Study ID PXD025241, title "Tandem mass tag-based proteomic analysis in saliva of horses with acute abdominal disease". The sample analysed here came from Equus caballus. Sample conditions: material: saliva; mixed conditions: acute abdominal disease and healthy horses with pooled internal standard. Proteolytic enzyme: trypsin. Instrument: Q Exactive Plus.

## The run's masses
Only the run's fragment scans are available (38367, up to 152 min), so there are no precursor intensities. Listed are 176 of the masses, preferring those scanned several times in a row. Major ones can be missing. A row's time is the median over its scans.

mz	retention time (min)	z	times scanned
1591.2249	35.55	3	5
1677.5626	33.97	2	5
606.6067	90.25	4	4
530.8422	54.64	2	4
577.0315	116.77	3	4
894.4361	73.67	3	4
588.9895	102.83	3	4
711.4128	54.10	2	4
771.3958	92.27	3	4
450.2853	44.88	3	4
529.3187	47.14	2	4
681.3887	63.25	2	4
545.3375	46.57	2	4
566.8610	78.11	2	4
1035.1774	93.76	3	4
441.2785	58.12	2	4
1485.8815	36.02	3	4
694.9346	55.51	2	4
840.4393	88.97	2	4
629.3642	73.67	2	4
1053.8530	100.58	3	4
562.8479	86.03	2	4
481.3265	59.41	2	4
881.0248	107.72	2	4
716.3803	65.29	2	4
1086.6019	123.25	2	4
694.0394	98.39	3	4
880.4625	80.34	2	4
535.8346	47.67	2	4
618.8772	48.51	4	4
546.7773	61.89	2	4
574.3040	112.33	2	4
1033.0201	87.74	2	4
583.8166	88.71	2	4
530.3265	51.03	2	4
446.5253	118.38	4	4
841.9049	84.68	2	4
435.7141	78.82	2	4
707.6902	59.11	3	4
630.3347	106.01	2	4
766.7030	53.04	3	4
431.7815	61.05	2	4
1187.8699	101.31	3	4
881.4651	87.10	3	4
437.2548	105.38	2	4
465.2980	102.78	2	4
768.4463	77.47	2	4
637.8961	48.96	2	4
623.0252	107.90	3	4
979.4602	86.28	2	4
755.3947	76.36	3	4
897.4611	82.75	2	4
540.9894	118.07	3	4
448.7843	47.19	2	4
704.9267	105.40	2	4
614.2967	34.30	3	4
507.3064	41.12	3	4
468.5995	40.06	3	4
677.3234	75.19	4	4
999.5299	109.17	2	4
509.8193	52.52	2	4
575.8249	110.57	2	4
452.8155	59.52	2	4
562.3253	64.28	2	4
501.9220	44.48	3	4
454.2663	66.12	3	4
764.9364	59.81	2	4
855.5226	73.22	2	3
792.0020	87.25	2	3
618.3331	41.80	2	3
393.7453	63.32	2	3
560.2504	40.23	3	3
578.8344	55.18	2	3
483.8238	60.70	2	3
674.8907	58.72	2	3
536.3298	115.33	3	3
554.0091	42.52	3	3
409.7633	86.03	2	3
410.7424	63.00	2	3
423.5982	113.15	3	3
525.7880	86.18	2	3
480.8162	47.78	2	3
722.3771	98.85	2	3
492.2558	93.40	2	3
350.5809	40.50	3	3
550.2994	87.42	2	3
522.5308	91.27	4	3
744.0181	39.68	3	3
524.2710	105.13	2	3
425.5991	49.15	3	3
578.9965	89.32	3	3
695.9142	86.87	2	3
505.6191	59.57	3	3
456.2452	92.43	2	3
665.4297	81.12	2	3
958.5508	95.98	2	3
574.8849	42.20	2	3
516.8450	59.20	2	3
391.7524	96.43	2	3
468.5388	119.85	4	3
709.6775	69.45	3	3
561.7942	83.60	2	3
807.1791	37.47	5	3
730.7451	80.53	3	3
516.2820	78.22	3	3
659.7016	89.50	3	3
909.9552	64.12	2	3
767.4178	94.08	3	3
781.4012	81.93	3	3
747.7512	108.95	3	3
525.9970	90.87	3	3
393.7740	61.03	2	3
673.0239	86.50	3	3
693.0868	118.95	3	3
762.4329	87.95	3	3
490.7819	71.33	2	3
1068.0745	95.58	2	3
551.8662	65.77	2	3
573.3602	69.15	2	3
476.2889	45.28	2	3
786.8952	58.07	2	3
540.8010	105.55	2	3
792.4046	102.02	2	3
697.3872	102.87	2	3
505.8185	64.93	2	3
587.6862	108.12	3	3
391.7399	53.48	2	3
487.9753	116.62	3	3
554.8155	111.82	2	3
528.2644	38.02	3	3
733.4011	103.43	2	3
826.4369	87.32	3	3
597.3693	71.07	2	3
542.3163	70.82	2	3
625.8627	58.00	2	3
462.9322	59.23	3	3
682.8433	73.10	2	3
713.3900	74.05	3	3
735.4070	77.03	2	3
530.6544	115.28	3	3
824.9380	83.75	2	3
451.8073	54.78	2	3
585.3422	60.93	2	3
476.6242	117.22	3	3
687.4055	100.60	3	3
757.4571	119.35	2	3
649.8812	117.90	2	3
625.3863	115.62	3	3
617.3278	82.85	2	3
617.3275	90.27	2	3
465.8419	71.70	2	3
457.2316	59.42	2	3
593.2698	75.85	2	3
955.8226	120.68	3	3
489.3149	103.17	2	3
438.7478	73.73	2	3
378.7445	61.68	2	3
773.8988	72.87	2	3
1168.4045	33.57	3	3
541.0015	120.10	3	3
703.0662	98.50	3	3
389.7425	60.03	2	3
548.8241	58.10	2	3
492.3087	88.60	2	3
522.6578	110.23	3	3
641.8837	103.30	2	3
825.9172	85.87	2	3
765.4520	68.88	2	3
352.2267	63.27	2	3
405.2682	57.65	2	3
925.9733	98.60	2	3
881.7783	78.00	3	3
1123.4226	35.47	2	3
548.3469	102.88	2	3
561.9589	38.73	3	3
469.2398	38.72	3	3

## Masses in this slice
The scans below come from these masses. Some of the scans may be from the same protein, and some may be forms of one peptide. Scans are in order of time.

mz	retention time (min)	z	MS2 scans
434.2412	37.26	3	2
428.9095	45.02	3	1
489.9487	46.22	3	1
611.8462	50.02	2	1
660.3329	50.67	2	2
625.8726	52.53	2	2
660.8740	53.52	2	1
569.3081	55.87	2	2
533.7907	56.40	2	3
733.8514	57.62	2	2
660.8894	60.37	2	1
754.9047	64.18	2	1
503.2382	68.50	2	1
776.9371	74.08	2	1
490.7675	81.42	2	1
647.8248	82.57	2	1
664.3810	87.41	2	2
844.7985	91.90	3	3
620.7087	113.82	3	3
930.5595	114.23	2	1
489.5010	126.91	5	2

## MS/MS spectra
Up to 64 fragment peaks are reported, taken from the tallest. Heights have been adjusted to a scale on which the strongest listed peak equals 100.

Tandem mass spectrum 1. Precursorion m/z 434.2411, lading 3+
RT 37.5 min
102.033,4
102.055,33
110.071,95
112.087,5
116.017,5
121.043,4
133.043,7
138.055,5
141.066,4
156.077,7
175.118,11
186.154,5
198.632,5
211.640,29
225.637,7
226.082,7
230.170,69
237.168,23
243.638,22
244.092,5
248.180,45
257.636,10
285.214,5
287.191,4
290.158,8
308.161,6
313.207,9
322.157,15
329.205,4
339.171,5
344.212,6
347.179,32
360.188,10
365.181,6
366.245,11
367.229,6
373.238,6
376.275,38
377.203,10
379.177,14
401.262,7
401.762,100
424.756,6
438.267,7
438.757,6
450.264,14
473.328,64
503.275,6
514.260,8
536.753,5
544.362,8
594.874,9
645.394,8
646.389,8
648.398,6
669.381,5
Peptide call: [TMT6plex]-M[Oxidation]HENAPK[TMT6plex], 98%
Protein: Protein S100-A9 (LOC100061663, A0A3Q2H830)
Identified fragments: y(1) at 376.275, y(2) at 473.328, y(2) 2+ at 237.168, y(3) at 544.362, b(1) at 377.203, b(2) at 514.260, b(2) 2+ at 257.636, b(3) 2+ at 322.157, b(4) 2+ at 379.177, b(2)-CH4SO at 450.264, imm E at 102.055, imm H at 110.071, cleaved tag at 230.170

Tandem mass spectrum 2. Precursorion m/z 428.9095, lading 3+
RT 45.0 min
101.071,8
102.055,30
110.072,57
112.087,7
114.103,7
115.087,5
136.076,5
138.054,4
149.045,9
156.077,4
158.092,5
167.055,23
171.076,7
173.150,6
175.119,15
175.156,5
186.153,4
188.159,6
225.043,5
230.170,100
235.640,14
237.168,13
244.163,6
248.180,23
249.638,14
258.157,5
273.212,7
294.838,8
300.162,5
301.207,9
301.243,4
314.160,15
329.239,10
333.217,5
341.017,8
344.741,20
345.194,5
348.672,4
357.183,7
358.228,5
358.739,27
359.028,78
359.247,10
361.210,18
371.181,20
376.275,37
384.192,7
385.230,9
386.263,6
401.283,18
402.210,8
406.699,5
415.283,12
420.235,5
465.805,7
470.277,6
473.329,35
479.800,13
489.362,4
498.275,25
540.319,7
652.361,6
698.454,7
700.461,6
Relative to scan 1, the neutral mass is about 15.99 Da lighter. Shared peaks include that scan's y(1), y(2) and y(2) 2+. Shifted by that mass, divided by the ion's charge: scan 1's b(1) to 361.210, b(2) 2+ to 249.638, b(3) 2+ to 314.160, b(4) 2+ to 371.181.
Peptide call: [TMT6plex]-MHENAPK[TMT6plex], 98%
Protein: Protein S100-A9 (LOC100061663, A0A3Q2H830)
Identified fragments: y(1) at 376.275, y(2) at 473.329, y(2) 2+ at 237.168, b(1) at 361.210, b(2) 2+ at 249.638, b(3) 2+ at 314.160, b(4) 2+ at 371.181, b(5) 2+ at 406.699, y(1)-NH3 at 359.247, a(1) at 333.217, a(2) at 470.277, imm E at 102.055, imm H at 110.072, cleaved tag at 230.170

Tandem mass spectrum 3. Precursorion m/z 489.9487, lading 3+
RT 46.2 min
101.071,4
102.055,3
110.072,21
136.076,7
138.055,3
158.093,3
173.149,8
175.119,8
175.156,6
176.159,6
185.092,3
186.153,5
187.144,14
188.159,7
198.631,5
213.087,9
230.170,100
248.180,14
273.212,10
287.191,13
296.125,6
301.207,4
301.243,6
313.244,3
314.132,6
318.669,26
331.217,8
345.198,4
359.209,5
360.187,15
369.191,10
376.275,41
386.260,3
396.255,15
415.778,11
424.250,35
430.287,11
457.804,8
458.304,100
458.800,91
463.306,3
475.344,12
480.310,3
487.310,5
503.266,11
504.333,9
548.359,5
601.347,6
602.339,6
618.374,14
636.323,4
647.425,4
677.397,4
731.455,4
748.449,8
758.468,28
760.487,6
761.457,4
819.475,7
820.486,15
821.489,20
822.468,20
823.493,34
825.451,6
Peptide call: [TMT6plex]-GHPDTLNQK[TMT6plex], 99%
Protein: Protein S100-A9 (LOC100061663, A0A3Q2H830)
Identified fragments: y(1) at 376.275, y(2) at 504.333, y(3) at 618.374, y(4) at 731.455, b(1) at 287.191, b(2) at 424.250, b(4) at 636.323, b(4) 2+ at 318.669, b(5) 2+ at 369.191, y(2)-NH3 at 487.310, y(3)-NH3 at 601.347, b(5)-H2O 2+ at 360.187, a(2) at 396.255, internal-PDT-H2O at 296.125, internal-PDT at 314.132, imm Q at 101.071, imm H at 110.072, cleaved tag at 230.170

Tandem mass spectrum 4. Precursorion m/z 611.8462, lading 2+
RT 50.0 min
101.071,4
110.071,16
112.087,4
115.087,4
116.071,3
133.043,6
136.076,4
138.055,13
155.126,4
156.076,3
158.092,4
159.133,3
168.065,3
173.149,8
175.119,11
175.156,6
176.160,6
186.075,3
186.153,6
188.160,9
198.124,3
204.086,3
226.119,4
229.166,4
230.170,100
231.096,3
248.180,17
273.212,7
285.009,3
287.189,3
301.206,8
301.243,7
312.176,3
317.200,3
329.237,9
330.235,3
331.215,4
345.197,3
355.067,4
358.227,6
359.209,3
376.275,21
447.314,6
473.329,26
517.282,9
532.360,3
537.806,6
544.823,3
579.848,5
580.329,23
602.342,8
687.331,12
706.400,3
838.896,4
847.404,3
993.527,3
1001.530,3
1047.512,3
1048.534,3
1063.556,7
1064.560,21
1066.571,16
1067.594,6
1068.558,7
Peptide call: [TMT6plex]-ATDC[Carbamidomethyl]VAK[TMT6plex], 40%; else anything else, 60%
Protein: Alpha-2-HS-glycoprotein (AHSG, A0A5F5Q0V8), if the peptide is right
Identified fragments: y(1) at 376.275, y(2) at 447.314, y(4) at 706.400, b(1) at 301.206, b(3) at 517.282, b(6) at 847.404, y(4)-NH3 2+ at 345.197, a(1) at 273.212, imm C(cam) at 133.043, cleaved tag at 230.170

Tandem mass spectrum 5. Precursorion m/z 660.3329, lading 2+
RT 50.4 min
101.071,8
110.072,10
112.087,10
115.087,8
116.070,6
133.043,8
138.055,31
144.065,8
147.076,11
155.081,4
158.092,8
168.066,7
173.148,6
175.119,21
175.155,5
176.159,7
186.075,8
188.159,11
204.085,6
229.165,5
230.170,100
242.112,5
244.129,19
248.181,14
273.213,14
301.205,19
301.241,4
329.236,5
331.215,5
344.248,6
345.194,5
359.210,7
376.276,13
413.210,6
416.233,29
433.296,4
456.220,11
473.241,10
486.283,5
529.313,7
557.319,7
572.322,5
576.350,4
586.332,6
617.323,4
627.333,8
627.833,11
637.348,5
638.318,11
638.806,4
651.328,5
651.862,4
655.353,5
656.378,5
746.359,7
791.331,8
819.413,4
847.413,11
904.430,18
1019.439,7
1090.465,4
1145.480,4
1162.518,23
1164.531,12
Peptide call: [TMT6plex]-ADIGC[Carbamidomethyl]TPGSGR, 90%
Protein: Complement C3 (C3, A0A9L0RG95)
Identified fragments: y(1) at 175.119, y(5) at 473.241, y(8) at 791.331, y(9) at 904.430, y(10) at 1019.439, b(1) at 301.205, b(2) at 416.233, b(3) at 529.313, b(4) at 586.332, b(5) at 746.359, b(6) at 847.413, y(1)-NH3 at 158.092, y(5)-NH3 at 456.220, a(1) at 273.213, a(6) at 819.413, parent-H2O 2+ at 651.328, internal-PGS at 242.112, imm R-NH3 at 112.087, imm C(cam) at 133.043, cleaved tag at 230.170

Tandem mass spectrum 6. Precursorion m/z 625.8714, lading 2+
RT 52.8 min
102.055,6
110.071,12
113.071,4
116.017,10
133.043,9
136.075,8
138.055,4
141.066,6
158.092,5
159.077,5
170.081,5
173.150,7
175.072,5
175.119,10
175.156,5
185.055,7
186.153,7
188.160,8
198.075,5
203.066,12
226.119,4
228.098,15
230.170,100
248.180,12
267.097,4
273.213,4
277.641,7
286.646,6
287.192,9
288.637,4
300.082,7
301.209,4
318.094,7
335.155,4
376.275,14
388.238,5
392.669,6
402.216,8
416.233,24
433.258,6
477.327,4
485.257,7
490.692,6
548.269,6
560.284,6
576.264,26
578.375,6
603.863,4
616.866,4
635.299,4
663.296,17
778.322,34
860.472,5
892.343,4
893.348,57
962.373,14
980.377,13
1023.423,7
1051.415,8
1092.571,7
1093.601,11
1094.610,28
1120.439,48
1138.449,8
Peptide call: [TMT6plex]-GDGTITTK[TMT6plex], 85%; else anything else, 15%
Protein: Calmodulin 1 (CALM1, A0A3Q2HKL5)
Identified fragments: y(1) at 376.275, y(2) at 477.327, y(3) at 578.375, b(1) at 287.192, b(2) at 402.216, b(4) at 560.284, y(5)-NH3 2+ at 388.238, parent-H2O 2+ at 616.866, cleaved tag at 230.170

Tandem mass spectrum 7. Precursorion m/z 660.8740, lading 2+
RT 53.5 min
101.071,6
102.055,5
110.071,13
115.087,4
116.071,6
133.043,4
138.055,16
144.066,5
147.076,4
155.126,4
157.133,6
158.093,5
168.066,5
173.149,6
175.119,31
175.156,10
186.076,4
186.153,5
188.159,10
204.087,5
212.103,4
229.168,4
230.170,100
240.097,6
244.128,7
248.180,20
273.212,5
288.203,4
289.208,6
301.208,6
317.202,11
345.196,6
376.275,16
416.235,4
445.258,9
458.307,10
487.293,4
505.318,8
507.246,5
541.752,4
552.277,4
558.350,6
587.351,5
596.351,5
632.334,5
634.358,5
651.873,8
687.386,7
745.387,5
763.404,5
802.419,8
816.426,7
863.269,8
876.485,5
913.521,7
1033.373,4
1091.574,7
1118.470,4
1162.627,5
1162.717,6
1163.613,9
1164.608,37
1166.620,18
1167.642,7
Peptide call: [TMT6plex]-SQLEEK[TMT6plex]E, 99%
Protein: Cystatin domain-containing protein (A0A9L0TL07)
Identified fragments: y(2) at 505.318, y(3) at 634.358, y(4) at 763.404, y(5) at 876.485, b(1) at 317.202, b(2) at 445.258, b(3) at 558.350, b(4) at 687.386, b(5) at 816.426, b(6) 2+ at 587.351, y(4)-H2O at 745.387, a(1) at 289.208, parent-H2O 2+ at 651.873, imm Q at 101.071, imm E at 102.055, cleaved tag at 230.170

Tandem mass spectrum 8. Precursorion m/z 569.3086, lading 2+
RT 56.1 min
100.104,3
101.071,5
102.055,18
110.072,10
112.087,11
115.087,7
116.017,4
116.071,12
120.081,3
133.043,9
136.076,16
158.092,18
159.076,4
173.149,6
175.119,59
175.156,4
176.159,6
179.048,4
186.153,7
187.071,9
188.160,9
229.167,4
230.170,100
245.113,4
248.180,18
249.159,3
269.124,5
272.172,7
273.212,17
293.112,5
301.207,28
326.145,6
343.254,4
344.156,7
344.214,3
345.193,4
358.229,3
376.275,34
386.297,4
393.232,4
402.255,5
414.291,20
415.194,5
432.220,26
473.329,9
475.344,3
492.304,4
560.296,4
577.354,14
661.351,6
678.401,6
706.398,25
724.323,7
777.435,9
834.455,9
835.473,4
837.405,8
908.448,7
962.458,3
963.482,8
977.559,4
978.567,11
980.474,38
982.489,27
Peptide call: [TMT6plex]-ALYEAGER, 99%
Protein: Annexin A1 (ANXA1, Q8HZM6)
Identified fragments: y(1) at 175.119, y(4) at 432.220, y(6) at 724.323, y(7) at 837.405, b(1) at 301.207, b(2) at 414.291, b(3) at 577.354, b(4) at 706.398, b(5) at 777.435, b(6) at 834.455, y(1)-NH3 at 158.092, y(3)-NH3 at 344.156, y(4)-NH3 at 415.194, a(1) at 273.212, a(2) at 386.297, a(4) at 678.401, parent-H2O 2+ at 560.296, imm E at 102.055, imm R-NH3 at 112.087, imm Y at 136.076, cleaved tag at 230.170

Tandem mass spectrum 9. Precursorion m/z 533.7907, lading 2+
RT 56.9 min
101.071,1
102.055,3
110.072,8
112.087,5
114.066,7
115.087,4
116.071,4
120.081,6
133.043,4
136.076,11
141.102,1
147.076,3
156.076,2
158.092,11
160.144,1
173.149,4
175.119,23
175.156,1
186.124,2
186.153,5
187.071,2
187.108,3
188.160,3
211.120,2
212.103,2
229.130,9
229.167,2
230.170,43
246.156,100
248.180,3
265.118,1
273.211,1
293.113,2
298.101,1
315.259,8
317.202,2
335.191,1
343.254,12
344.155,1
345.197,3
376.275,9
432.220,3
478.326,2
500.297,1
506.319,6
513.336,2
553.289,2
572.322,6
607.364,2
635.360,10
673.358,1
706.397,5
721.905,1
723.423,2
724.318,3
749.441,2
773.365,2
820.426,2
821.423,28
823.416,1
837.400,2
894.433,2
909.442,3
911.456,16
Relative to scan 8, this peptide measures about 71.04 Da lighter. The peaks in common include that scan's y(1) and y(4). Shifted by that mass: that scan's b(2) to 343.254 (b(1) here), b(3) to 506.319 (b(2) here), b(4) to 635.360 (b(3) here), b(5) to 706.397 (b(4) here).
Peptide call: [TMT6plex]-LYEAGER, 95%
Protein: Annexin A1 (ANXA1, Q8HZM6)
Identified fragments: y(1) at 175.119, y(4) at 432.220, b(1) at 343.254, b(2) at 506.319, b(3) at 635.360, b(4) at 706.397, y(1)-NH3 at 158.092, y(3)-NH3 at 344.155, a(1) at 315.259, a(2) at 478.326, a(3) at 607.364, imm E at 102.055, imm R-NH3 at 112.087, imm Y at 136.076, cleaved tag at 230.170

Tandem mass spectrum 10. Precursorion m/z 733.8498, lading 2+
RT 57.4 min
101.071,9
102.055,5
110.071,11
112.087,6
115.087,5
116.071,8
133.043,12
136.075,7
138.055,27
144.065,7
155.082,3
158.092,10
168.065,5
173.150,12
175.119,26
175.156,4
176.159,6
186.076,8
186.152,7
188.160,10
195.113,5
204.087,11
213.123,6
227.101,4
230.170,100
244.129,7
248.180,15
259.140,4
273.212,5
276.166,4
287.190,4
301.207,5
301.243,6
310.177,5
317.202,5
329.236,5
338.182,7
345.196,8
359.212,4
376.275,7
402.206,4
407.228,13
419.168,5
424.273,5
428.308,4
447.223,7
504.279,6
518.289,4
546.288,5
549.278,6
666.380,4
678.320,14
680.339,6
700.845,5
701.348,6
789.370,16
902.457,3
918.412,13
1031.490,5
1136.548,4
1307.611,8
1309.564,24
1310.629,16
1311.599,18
Peptide call: [TMT6plex]-GC[Carbamidomethyl]VQDELC[Carbamidomethyl]TR, 75%; else anything else, 25%
Identified fragments: y(1) at 175.119, y(2) at 276.166, y(4) at 549.278, y(5) at 678.320, b(1) at 287.190, b(2) at 447.223, b(3) at 546.288, b(5) at 789.370, b(6) at 918.412, b(7) at 1031.490, y(1)-NH3 at 158.092, y(2)-NH3 at 259.140, y(3)-NH3 at 419.168, a(3) at 518.289, imm Q at 101.071, imm E at 102.055, imm R-NH3 at 112.087, imm C(cam) at 133.043, cleaved tag at 230.170

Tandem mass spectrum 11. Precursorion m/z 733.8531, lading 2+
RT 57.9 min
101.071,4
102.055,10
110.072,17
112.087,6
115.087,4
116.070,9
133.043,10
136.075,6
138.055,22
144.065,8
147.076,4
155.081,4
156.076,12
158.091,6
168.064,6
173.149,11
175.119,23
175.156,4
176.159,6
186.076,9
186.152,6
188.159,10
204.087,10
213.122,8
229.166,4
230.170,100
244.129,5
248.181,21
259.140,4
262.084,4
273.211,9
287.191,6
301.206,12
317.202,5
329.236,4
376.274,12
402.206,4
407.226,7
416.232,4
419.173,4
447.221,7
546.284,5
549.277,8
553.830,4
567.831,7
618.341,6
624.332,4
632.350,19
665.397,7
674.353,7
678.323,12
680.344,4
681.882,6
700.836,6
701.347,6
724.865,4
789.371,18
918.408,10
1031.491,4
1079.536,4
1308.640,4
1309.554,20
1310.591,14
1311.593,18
Peptide call: [TMT6plex]-GC[Carbamidomethyl]VQDELC[Carbamidomethyl]TR, 75%; else anything else, 25%
Identified fragments: y(1) at 175.119, y(4) at 549.277, y(5) at 678.323, b(1) at 287.191, b(2) at 447.221, b(3) at 546.284, b(4) at 674.353, b(5) at 789.371, b(6) at 918.408, b(7) at 1031.491, y(1)-NH3 at 158.091, y(2)-NH3 at 259.140, y(3)-NH3 at 419.173, imm Q at 101.071, imm E at 102.055, imm R-NH3 at 112.087, imm C(cam) at 133.043, cleaved tag at 230.170

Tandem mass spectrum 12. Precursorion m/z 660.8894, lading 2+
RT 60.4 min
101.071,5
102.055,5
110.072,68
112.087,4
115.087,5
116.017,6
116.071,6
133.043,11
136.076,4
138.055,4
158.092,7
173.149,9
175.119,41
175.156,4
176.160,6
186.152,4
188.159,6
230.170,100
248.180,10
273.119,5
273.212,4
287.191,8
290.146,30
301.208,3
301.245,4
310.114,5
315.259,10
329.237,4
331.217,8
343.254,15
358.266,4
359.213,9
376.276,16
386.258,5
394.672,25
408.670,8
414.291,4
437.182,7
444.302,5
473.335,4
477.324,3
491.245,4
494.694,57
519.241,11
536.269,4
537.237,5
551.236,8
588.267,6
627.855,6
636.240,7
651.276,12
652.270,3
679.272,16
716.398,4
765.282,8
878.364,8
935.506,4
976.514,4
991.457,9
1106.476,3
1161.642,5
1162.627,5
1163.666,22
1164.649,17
Peptide call: [TMT6plex]-GVC[Carbamidomethyl]GLQTK[TMT6plex], 65%; else anything else, 35%
Protein: Vitelline membrane outer layer protein 1 homolog (VMO1, A0A9L0SQR9), if the peptide is right
Identified fragments: y(1) at 376.276, y(2) at 477.324, b(1) at 287.191, b(2) at 386.258, b(5) at 716.398, a(2) at 358.266, imm Q at 101.071, imm C(cam) at 133.043, cleaved tag at 230.170

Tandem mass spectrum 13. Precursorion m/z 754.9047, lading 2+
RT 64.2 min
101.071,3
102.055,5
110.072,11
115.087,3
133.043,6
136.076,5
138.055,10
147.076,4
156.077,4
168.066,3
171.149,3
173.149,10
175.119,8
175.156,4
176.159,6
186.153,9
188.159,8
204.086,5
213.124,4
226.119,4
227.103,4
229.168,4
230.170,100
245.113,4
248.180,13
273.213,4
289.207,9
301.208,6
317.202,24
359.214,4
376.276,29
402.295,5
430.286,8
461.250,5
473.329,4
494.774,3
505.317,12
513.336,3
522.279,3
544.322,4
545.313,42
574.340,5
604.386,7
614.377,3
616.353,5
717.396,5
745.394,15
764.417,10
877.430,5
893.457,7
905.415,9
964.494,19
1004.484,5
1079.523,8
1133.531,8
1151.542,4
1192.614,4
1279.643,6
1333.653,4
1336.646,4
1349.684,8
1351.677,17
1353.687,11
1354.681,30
Peptide call: [TMT6plex]-SEVDMNDIK[TMT6plex], 85%; else anything else, 15%
Protein: Annexin A1 (ANXA1, Q8HZM6)
Identified fragments: y(1) at 376.276, y(3) at 604.386, y(6) at 964.494, y(8) at 1192.614, b(1) at 317.202, b(3) at 545.313, b(6) at 905.415, b(8) at 1133.531, a(1) at 289.207, a(6) at 877.430, imm E at 102.055, cleaved tag at 230.170

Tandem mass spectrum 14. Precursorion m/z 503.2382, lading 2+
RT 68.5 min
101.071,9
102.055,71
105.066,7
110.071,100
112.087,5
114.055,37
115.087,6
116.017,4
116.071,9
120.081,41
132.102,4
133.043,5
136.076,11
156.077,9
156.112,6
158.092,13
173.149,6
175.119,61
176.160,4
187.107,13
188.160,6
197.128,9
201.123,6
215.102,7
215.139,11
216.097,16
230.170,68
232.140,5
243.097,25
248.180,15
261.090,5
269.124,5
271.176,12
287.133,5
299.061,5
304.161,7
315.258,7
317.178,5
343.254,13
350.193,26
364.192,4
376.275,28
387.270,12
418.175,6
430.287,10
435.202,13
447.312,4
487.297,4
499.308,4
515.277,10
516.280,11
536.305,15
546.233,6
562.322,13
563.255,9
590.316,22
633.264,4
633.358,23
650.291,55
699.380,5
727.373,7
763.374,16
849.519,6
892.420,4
Peptide call: [Acetyl]-AELSQMER, 98%
Protein: Protein S100-A9 (LOC100061663, A0A3Q2H830)
Identified fragments: y(1) at 175.119, y(2) at 304.161, y(3) at 435.202, y(4) at 563.255, y(5) at 650.291, y(6) at 763.374, y(7) at 892.420, b(1) at 114.055, b(2) at 243.097, y(1)-NH3 at 158.092, y(2)-NH3 at 287.133, y(3)-NH3 at 418.175, y(4)-NH3 at 546.233, y(5)-NH3 at 633.264, a(2) at 215.102, imm Q at 101.071, imm E at 102.055, imm R-NH3 at 112.087

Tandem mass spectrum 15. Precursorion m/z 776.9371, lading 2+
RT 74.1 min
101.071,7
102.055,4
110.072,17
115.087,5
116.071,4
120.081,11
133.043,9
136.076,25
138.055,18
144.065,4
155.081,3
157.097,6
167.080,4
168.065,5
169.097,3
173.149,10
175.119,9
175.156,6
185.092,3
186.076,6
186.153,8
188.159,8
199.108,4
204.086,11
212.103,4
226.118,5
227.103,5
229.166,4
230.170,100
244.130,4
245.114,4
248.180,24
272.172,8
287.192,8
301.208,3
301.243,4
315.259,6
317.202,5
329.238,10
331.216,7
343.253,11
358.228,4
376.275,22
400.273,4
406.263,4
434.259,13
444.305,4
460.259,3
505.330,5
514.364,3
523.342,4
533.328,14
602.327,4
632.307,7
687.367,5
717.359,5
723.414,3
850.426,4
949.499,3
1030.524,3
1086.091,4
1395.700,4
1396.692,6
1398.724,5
Peptide call: [TMT6plex]-TEEQIAEFK[TMT6plex], 85%; else anything else, 15%
Protein: Calmodulin 1 (CALM1, A0A3Q2HKL5)
Identified fragments: y(1) at 376.275, y(2) at 523.342, b(1) at 331.216, b(2) at 460.259, b(4) at 717.359, b(7) at 1030.524, y(2)-H2O at 505.330, imm Q at 101.071, imm E at 102.055, imm F at 120.081, cleaved tag at 230.170

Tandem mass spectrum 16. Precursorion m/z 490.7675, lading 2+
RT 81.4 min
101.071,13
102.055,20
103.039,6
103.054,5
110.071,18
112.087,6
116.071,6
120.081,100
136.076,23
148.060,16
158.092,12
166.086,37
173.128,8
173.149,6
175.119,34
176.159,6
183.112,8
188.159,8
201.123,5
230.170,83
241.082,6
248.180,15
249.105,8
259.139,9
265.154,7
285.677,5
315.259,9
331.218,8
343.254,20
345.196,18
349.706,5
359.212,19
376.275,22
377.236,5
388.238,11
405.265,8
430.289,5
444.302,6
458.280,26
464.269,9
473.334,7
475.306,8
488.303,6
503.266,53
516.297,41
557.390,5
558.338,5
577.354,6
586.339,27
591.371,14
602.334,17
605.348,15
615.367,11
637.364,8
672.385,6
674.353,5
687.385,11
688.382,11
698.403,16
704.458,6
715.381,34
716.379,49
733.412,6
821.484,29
Peptide call: [TMT6plex]-GTDVNVF, 95%
Protein: Annexin A1 (ANXA1, Q8HZM6)
Identified fragments: y(1) at 166.086, y(2) at 265.154, b(2) at 388.238, b(3) at 503.266, b(4) at 602.334, b(5) at 716.379, a(5) at 688.382, imm F at 120.081, cleaved tag at 230.170

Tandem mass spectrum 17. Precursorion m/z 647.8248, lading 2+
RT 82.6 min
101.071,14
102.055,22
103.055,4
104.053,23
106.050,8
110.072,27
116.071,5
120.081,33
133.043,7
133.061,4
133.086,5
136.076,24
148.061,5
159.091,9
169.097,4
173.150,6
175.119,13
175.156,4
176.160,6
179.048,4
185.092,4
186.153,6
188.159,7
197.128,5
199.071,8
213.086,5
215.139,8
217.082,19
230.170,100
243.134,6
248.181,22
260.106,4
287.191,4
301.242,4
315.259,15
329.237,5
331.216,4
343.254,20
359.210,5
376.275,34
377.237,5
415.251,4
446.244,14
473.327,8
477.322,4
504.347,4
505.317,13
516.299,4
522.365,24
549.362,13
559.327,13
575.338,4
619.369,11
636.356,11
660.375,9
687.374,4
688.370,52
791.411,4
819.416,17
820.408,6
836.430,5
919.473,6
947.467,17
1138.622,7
Peptide call: [TMT6plex]-TDLEMQIES, 99%
Identified fragments: y(1) at 106.050, b(1) at 331.216, b(2) at 446.244, b(3) at 559.327, b(4) at 688.370, b(5) at 819.416, b(6) at 947.467, y(2)-H2O at 217.082, a(4) at 660.375, a(5) at 791.411, a(6) at 919.473, imm Q at 101.071, imm E at 102.055, imm M at 104.053, cleaved tag at 230.170

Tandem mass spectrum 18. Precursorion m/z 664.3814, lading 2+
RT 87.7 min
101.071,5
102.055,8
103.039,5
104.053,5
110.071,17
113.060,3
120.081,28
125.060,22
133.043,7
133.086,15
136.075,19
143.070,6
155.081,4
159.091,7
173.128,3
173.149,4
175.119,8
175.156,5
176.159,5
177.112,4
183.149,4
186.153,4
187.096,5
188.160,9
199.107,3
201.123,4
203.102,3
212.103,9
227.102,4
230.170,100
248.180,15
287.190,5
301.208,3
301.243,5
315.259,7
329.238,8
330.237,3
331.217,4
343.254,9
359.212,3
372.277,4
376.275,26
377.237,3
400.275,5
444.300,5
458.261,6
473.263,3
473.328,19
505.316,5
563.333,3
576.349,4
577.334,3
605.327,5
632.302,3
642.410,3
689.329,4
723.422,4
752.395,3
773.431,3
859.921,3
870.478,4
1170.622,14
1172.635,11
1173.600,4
Peptide call: [TMT6plex]-PMFFAEK[TMT6plex], 75%; else anything else, 25%
Protein: Annexin A1 (ANXA1, Q8HZM6), if the peptide is right
Identified fragments: y(1) at 376.275, y(2) at 505.316, y(3) at 576.349, y(4) at 723.422, y(5) at 870.478, b(2) at 458.261, b(3) at 605.327, b(4) at 752.395, a(3) at 577.334, imm E at 102.055, imm M at 104.053, imm F at 120.081, cleaved tag at 230.170

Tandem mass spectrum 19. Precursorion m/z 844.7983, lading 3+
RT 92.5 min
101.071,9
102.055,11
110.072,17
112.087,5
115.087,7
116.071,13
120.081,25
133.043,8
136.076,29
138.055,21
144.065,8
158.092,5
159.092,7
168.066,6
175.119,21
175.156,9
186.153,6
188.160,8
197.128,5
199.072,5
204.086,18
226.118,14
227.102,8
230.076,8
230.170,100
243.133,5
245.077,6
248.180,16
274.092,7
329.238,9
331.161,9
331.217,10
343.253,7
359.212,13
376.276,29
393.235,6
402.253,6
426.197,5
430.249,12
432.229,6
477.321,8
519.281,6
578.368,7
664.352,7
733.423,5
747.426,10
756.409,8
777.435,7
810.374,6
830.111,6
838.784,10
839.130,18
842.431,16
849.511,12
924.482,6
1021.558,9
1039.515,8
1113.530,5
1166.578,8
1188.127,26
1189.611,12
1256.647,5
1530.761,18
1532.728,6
Compared with scan 6, this peptide measures about 1281.64 Da heavier. Shared peaks include that scan's y(1), y(2) and y(3).
Peptide call: [TMT6plex]-EAFSLFDK[TMT6plex]DGDGTITTK[TMT6plex], 99%
Protein: Calmodulin 1 (CALM1, A0A3Q2HKL5)
Identified fragments: y(1) at 376.276, y(2) at 477.321, y(3) at 578.368, y(6) at 849.511, y(8) at 1021.558, y(10) 2+ at 747.426, b(1) at 359.212, b(2) at 430.249, b(4) at 664.352, b(5) at 777.435, b(7) at 1039.515, b(9) 2+ at 756.409, b(11) 2+ at 842.431, a(1) at 331.217, a(2) at 402.253, parent-H2O 3+ at 838.784, parent-NH3 3+ at 839.130, internal-GDG at 230.076, imm E at 102.055, imm F at 120.081, cleaved tag at 230.170

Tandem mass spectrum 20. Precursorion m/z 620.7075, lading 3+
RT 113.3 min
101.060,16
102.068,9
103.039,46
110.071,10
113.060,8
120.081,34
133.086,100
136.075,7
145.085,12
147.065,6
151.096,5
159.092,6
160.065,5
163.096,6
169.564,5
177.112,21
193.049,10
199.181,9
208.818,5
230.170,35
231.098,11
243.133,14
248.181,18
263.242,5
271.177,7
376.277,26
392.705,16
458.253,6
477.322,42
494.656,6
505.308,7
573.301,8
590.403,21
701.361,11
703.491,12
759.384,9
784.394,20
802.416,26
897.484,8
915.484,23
Peptide call: [TMT6plex]-GVDEATIIEILTK[TMT6plex], 99%
Protein: Annexin A1 (ANXA1, Q8HZM6)
Identified fragments: y(1) at 376.277, y(2) at 477.322, y(3) at 590.403, y(4) at 703.491, b(5) at 701.361, b(6) at 802.416, b(7) at 915.484, b(6)-H2O at 784.394, b(7)-H2O at 897.484, cleaved tag at 230.170

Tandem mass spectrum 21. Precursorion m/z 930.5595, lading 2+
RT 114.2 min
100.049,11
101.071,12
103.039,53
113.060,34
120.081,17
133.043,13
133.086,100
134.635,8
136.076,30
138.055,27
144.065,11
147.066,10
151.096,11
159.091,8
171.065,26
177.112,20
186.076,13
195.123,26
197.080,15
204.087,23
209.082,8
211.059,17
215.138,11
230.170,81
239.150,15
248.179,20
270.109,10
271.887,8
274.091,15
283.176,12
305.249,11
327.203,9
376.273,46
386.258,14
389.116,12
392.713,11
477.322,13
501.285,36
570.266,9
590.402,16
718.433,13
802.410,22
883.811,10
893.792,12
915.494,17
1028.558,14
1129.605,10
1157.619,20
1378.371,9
Same neutral mass as scan 20, in a different charge state. Shared peaks include that scan's b(6), b(7), y(1), y(2) and y(3).
Peptide call: [TMT6plex]-GVDEATIIEILTK[TMT6plex], 99%
Protein: Annexin A1 (ANXA1, Q8HZM6)
Identified fragments: y(1) at 376.273, y(2) at 477.322, y(3) at 590.402, b(2) at 386.258, b(3) at 501.285, b(6) at 802.410, b(7) at 915.494, b(9) at 1157.619, cleaved tag at 230.170

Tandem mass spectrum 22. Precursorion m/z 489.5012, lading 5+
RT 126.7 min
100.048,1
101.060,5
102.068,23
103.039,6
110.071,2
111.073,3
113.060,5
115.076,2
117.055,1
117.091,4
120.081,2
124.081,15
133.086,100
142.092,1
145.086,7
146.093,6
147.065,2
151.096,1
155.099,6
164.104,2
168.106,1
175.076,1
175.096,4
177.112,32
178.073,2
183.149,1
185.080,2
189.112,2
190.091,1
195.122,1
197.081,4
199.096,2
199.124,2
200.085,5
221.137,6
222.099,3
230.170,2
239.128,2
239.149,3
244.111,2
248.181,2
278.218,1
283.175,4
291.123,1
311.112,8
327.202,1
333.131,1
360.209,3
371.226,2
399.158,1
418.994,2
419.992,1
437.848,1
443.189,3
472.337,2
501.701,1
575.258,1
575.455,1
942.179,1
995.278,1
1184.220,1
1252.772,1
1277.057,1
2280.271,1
Peptide call: not identified

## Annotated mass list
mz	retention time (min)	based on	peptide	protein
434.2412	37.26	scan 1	[TMT6plex]-M[Oxidation]HENAPK[TMT6plex]	Protein S100-A9 (A0A3Q2H830)
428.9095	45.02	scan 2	[TMT6plex]-MHENAPK[TMT6plex]	Protein S100-A9 (A0A3Q2H830)
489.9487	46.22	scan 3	[TMT6plex]-GHPDTLNQK[TMT6plex]	Protein S100-A9 (A0A3Q2H830)
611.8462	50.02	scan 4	[TMT6plex]-ATDC[Carbamidomethyl]VAK[TMT6plex] (only a guess)	AHSG, if the peptide is right
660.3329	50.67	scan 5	[TMT6plex]-ADIGC[Carbamidomethyl]TPGSGR	Complement C3 (A0A9L0RG95)
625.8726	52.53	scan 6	[TMT6plex]-GDGTITTK[TMT6plex]	CALM1
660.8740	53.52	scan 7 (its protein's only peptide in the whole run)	[TMT6plex]-SQLEEK[TMT6plex]E	Cystatin domain-containing protein (A0A9L0TL07) (rests on one peptide)
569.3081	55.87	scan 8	[TMT6plex]-ALYEAGER	ANXA1
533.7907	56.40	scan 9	[TMT6plex]-LYEAGER	ANXA1
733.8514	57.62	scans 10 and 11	[TMT6plex]-GC[Carbamidomethyl]VQDELC[Carbamidomethyl]TR (uncertain)	-
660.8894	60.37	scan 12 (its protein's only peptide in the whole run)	[TMT6plex]-GVC[Carbamidomethyl]GLQTK[TMT6plex] (uncertain)	VMO1, if the peptide is right (rests on one peptide)
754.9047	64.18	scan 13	[TMT6plex]-SEVDMNDIK[TMT6plex]	ANXA1
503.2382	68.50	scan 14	[Acetyl]-AELSQMER	Protein S100-A9 (A0A3Q2H830)
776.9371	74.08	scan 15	[TMT6plex]-TEEQIAEFK[TMT6plex]	CALM1
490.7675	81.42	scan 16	[TMT6plex]-GTDVNVF	ANXA1
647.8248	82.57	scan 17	[TMT6plex]-TDLEMQIES	-
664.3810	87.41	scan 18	[TMT6plex]-PMFFAEK[TMT6plex] (uncertain)	ANXA1, if the peptide is right
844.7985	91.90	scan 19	[TMT6plex]-EAFSLFDK[TMT6plex]DGDGTITTK[TMT6plex]	CALM1
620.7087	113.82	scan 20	[TMT6plex]-GVDEATIIEILTK[TMT6plex]	ANXA1
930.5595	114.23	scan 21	[TMT6plex]-GVDEATIIEILTK[TMT6plex]	ANXA1
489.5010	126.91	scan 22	unlabelled	-

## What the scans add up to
- Scans 1, 2, 3 and 14: 3 peptides of Protein S100-A9 (LOC100061663, A0A3Q2H830). These scans cover residues 2-9, 26-34 and 93-99 of its 162 residues.
- Scans 6, 15 and 19: 3 peptides of Calmodulin 1 (CALM1, A0A3Q2HKL5). These scans cover residues 153-178 of its 296 residues.
- Scans 8, 9, 13, 16, 20 and 21: 5 peptides of Annexin A1 (ANXA1, Q8HZM6). These scans cover residues 59-71, 205-212, 215-221 and 304-312 of its 346 residues. Scan 18 may belong here too.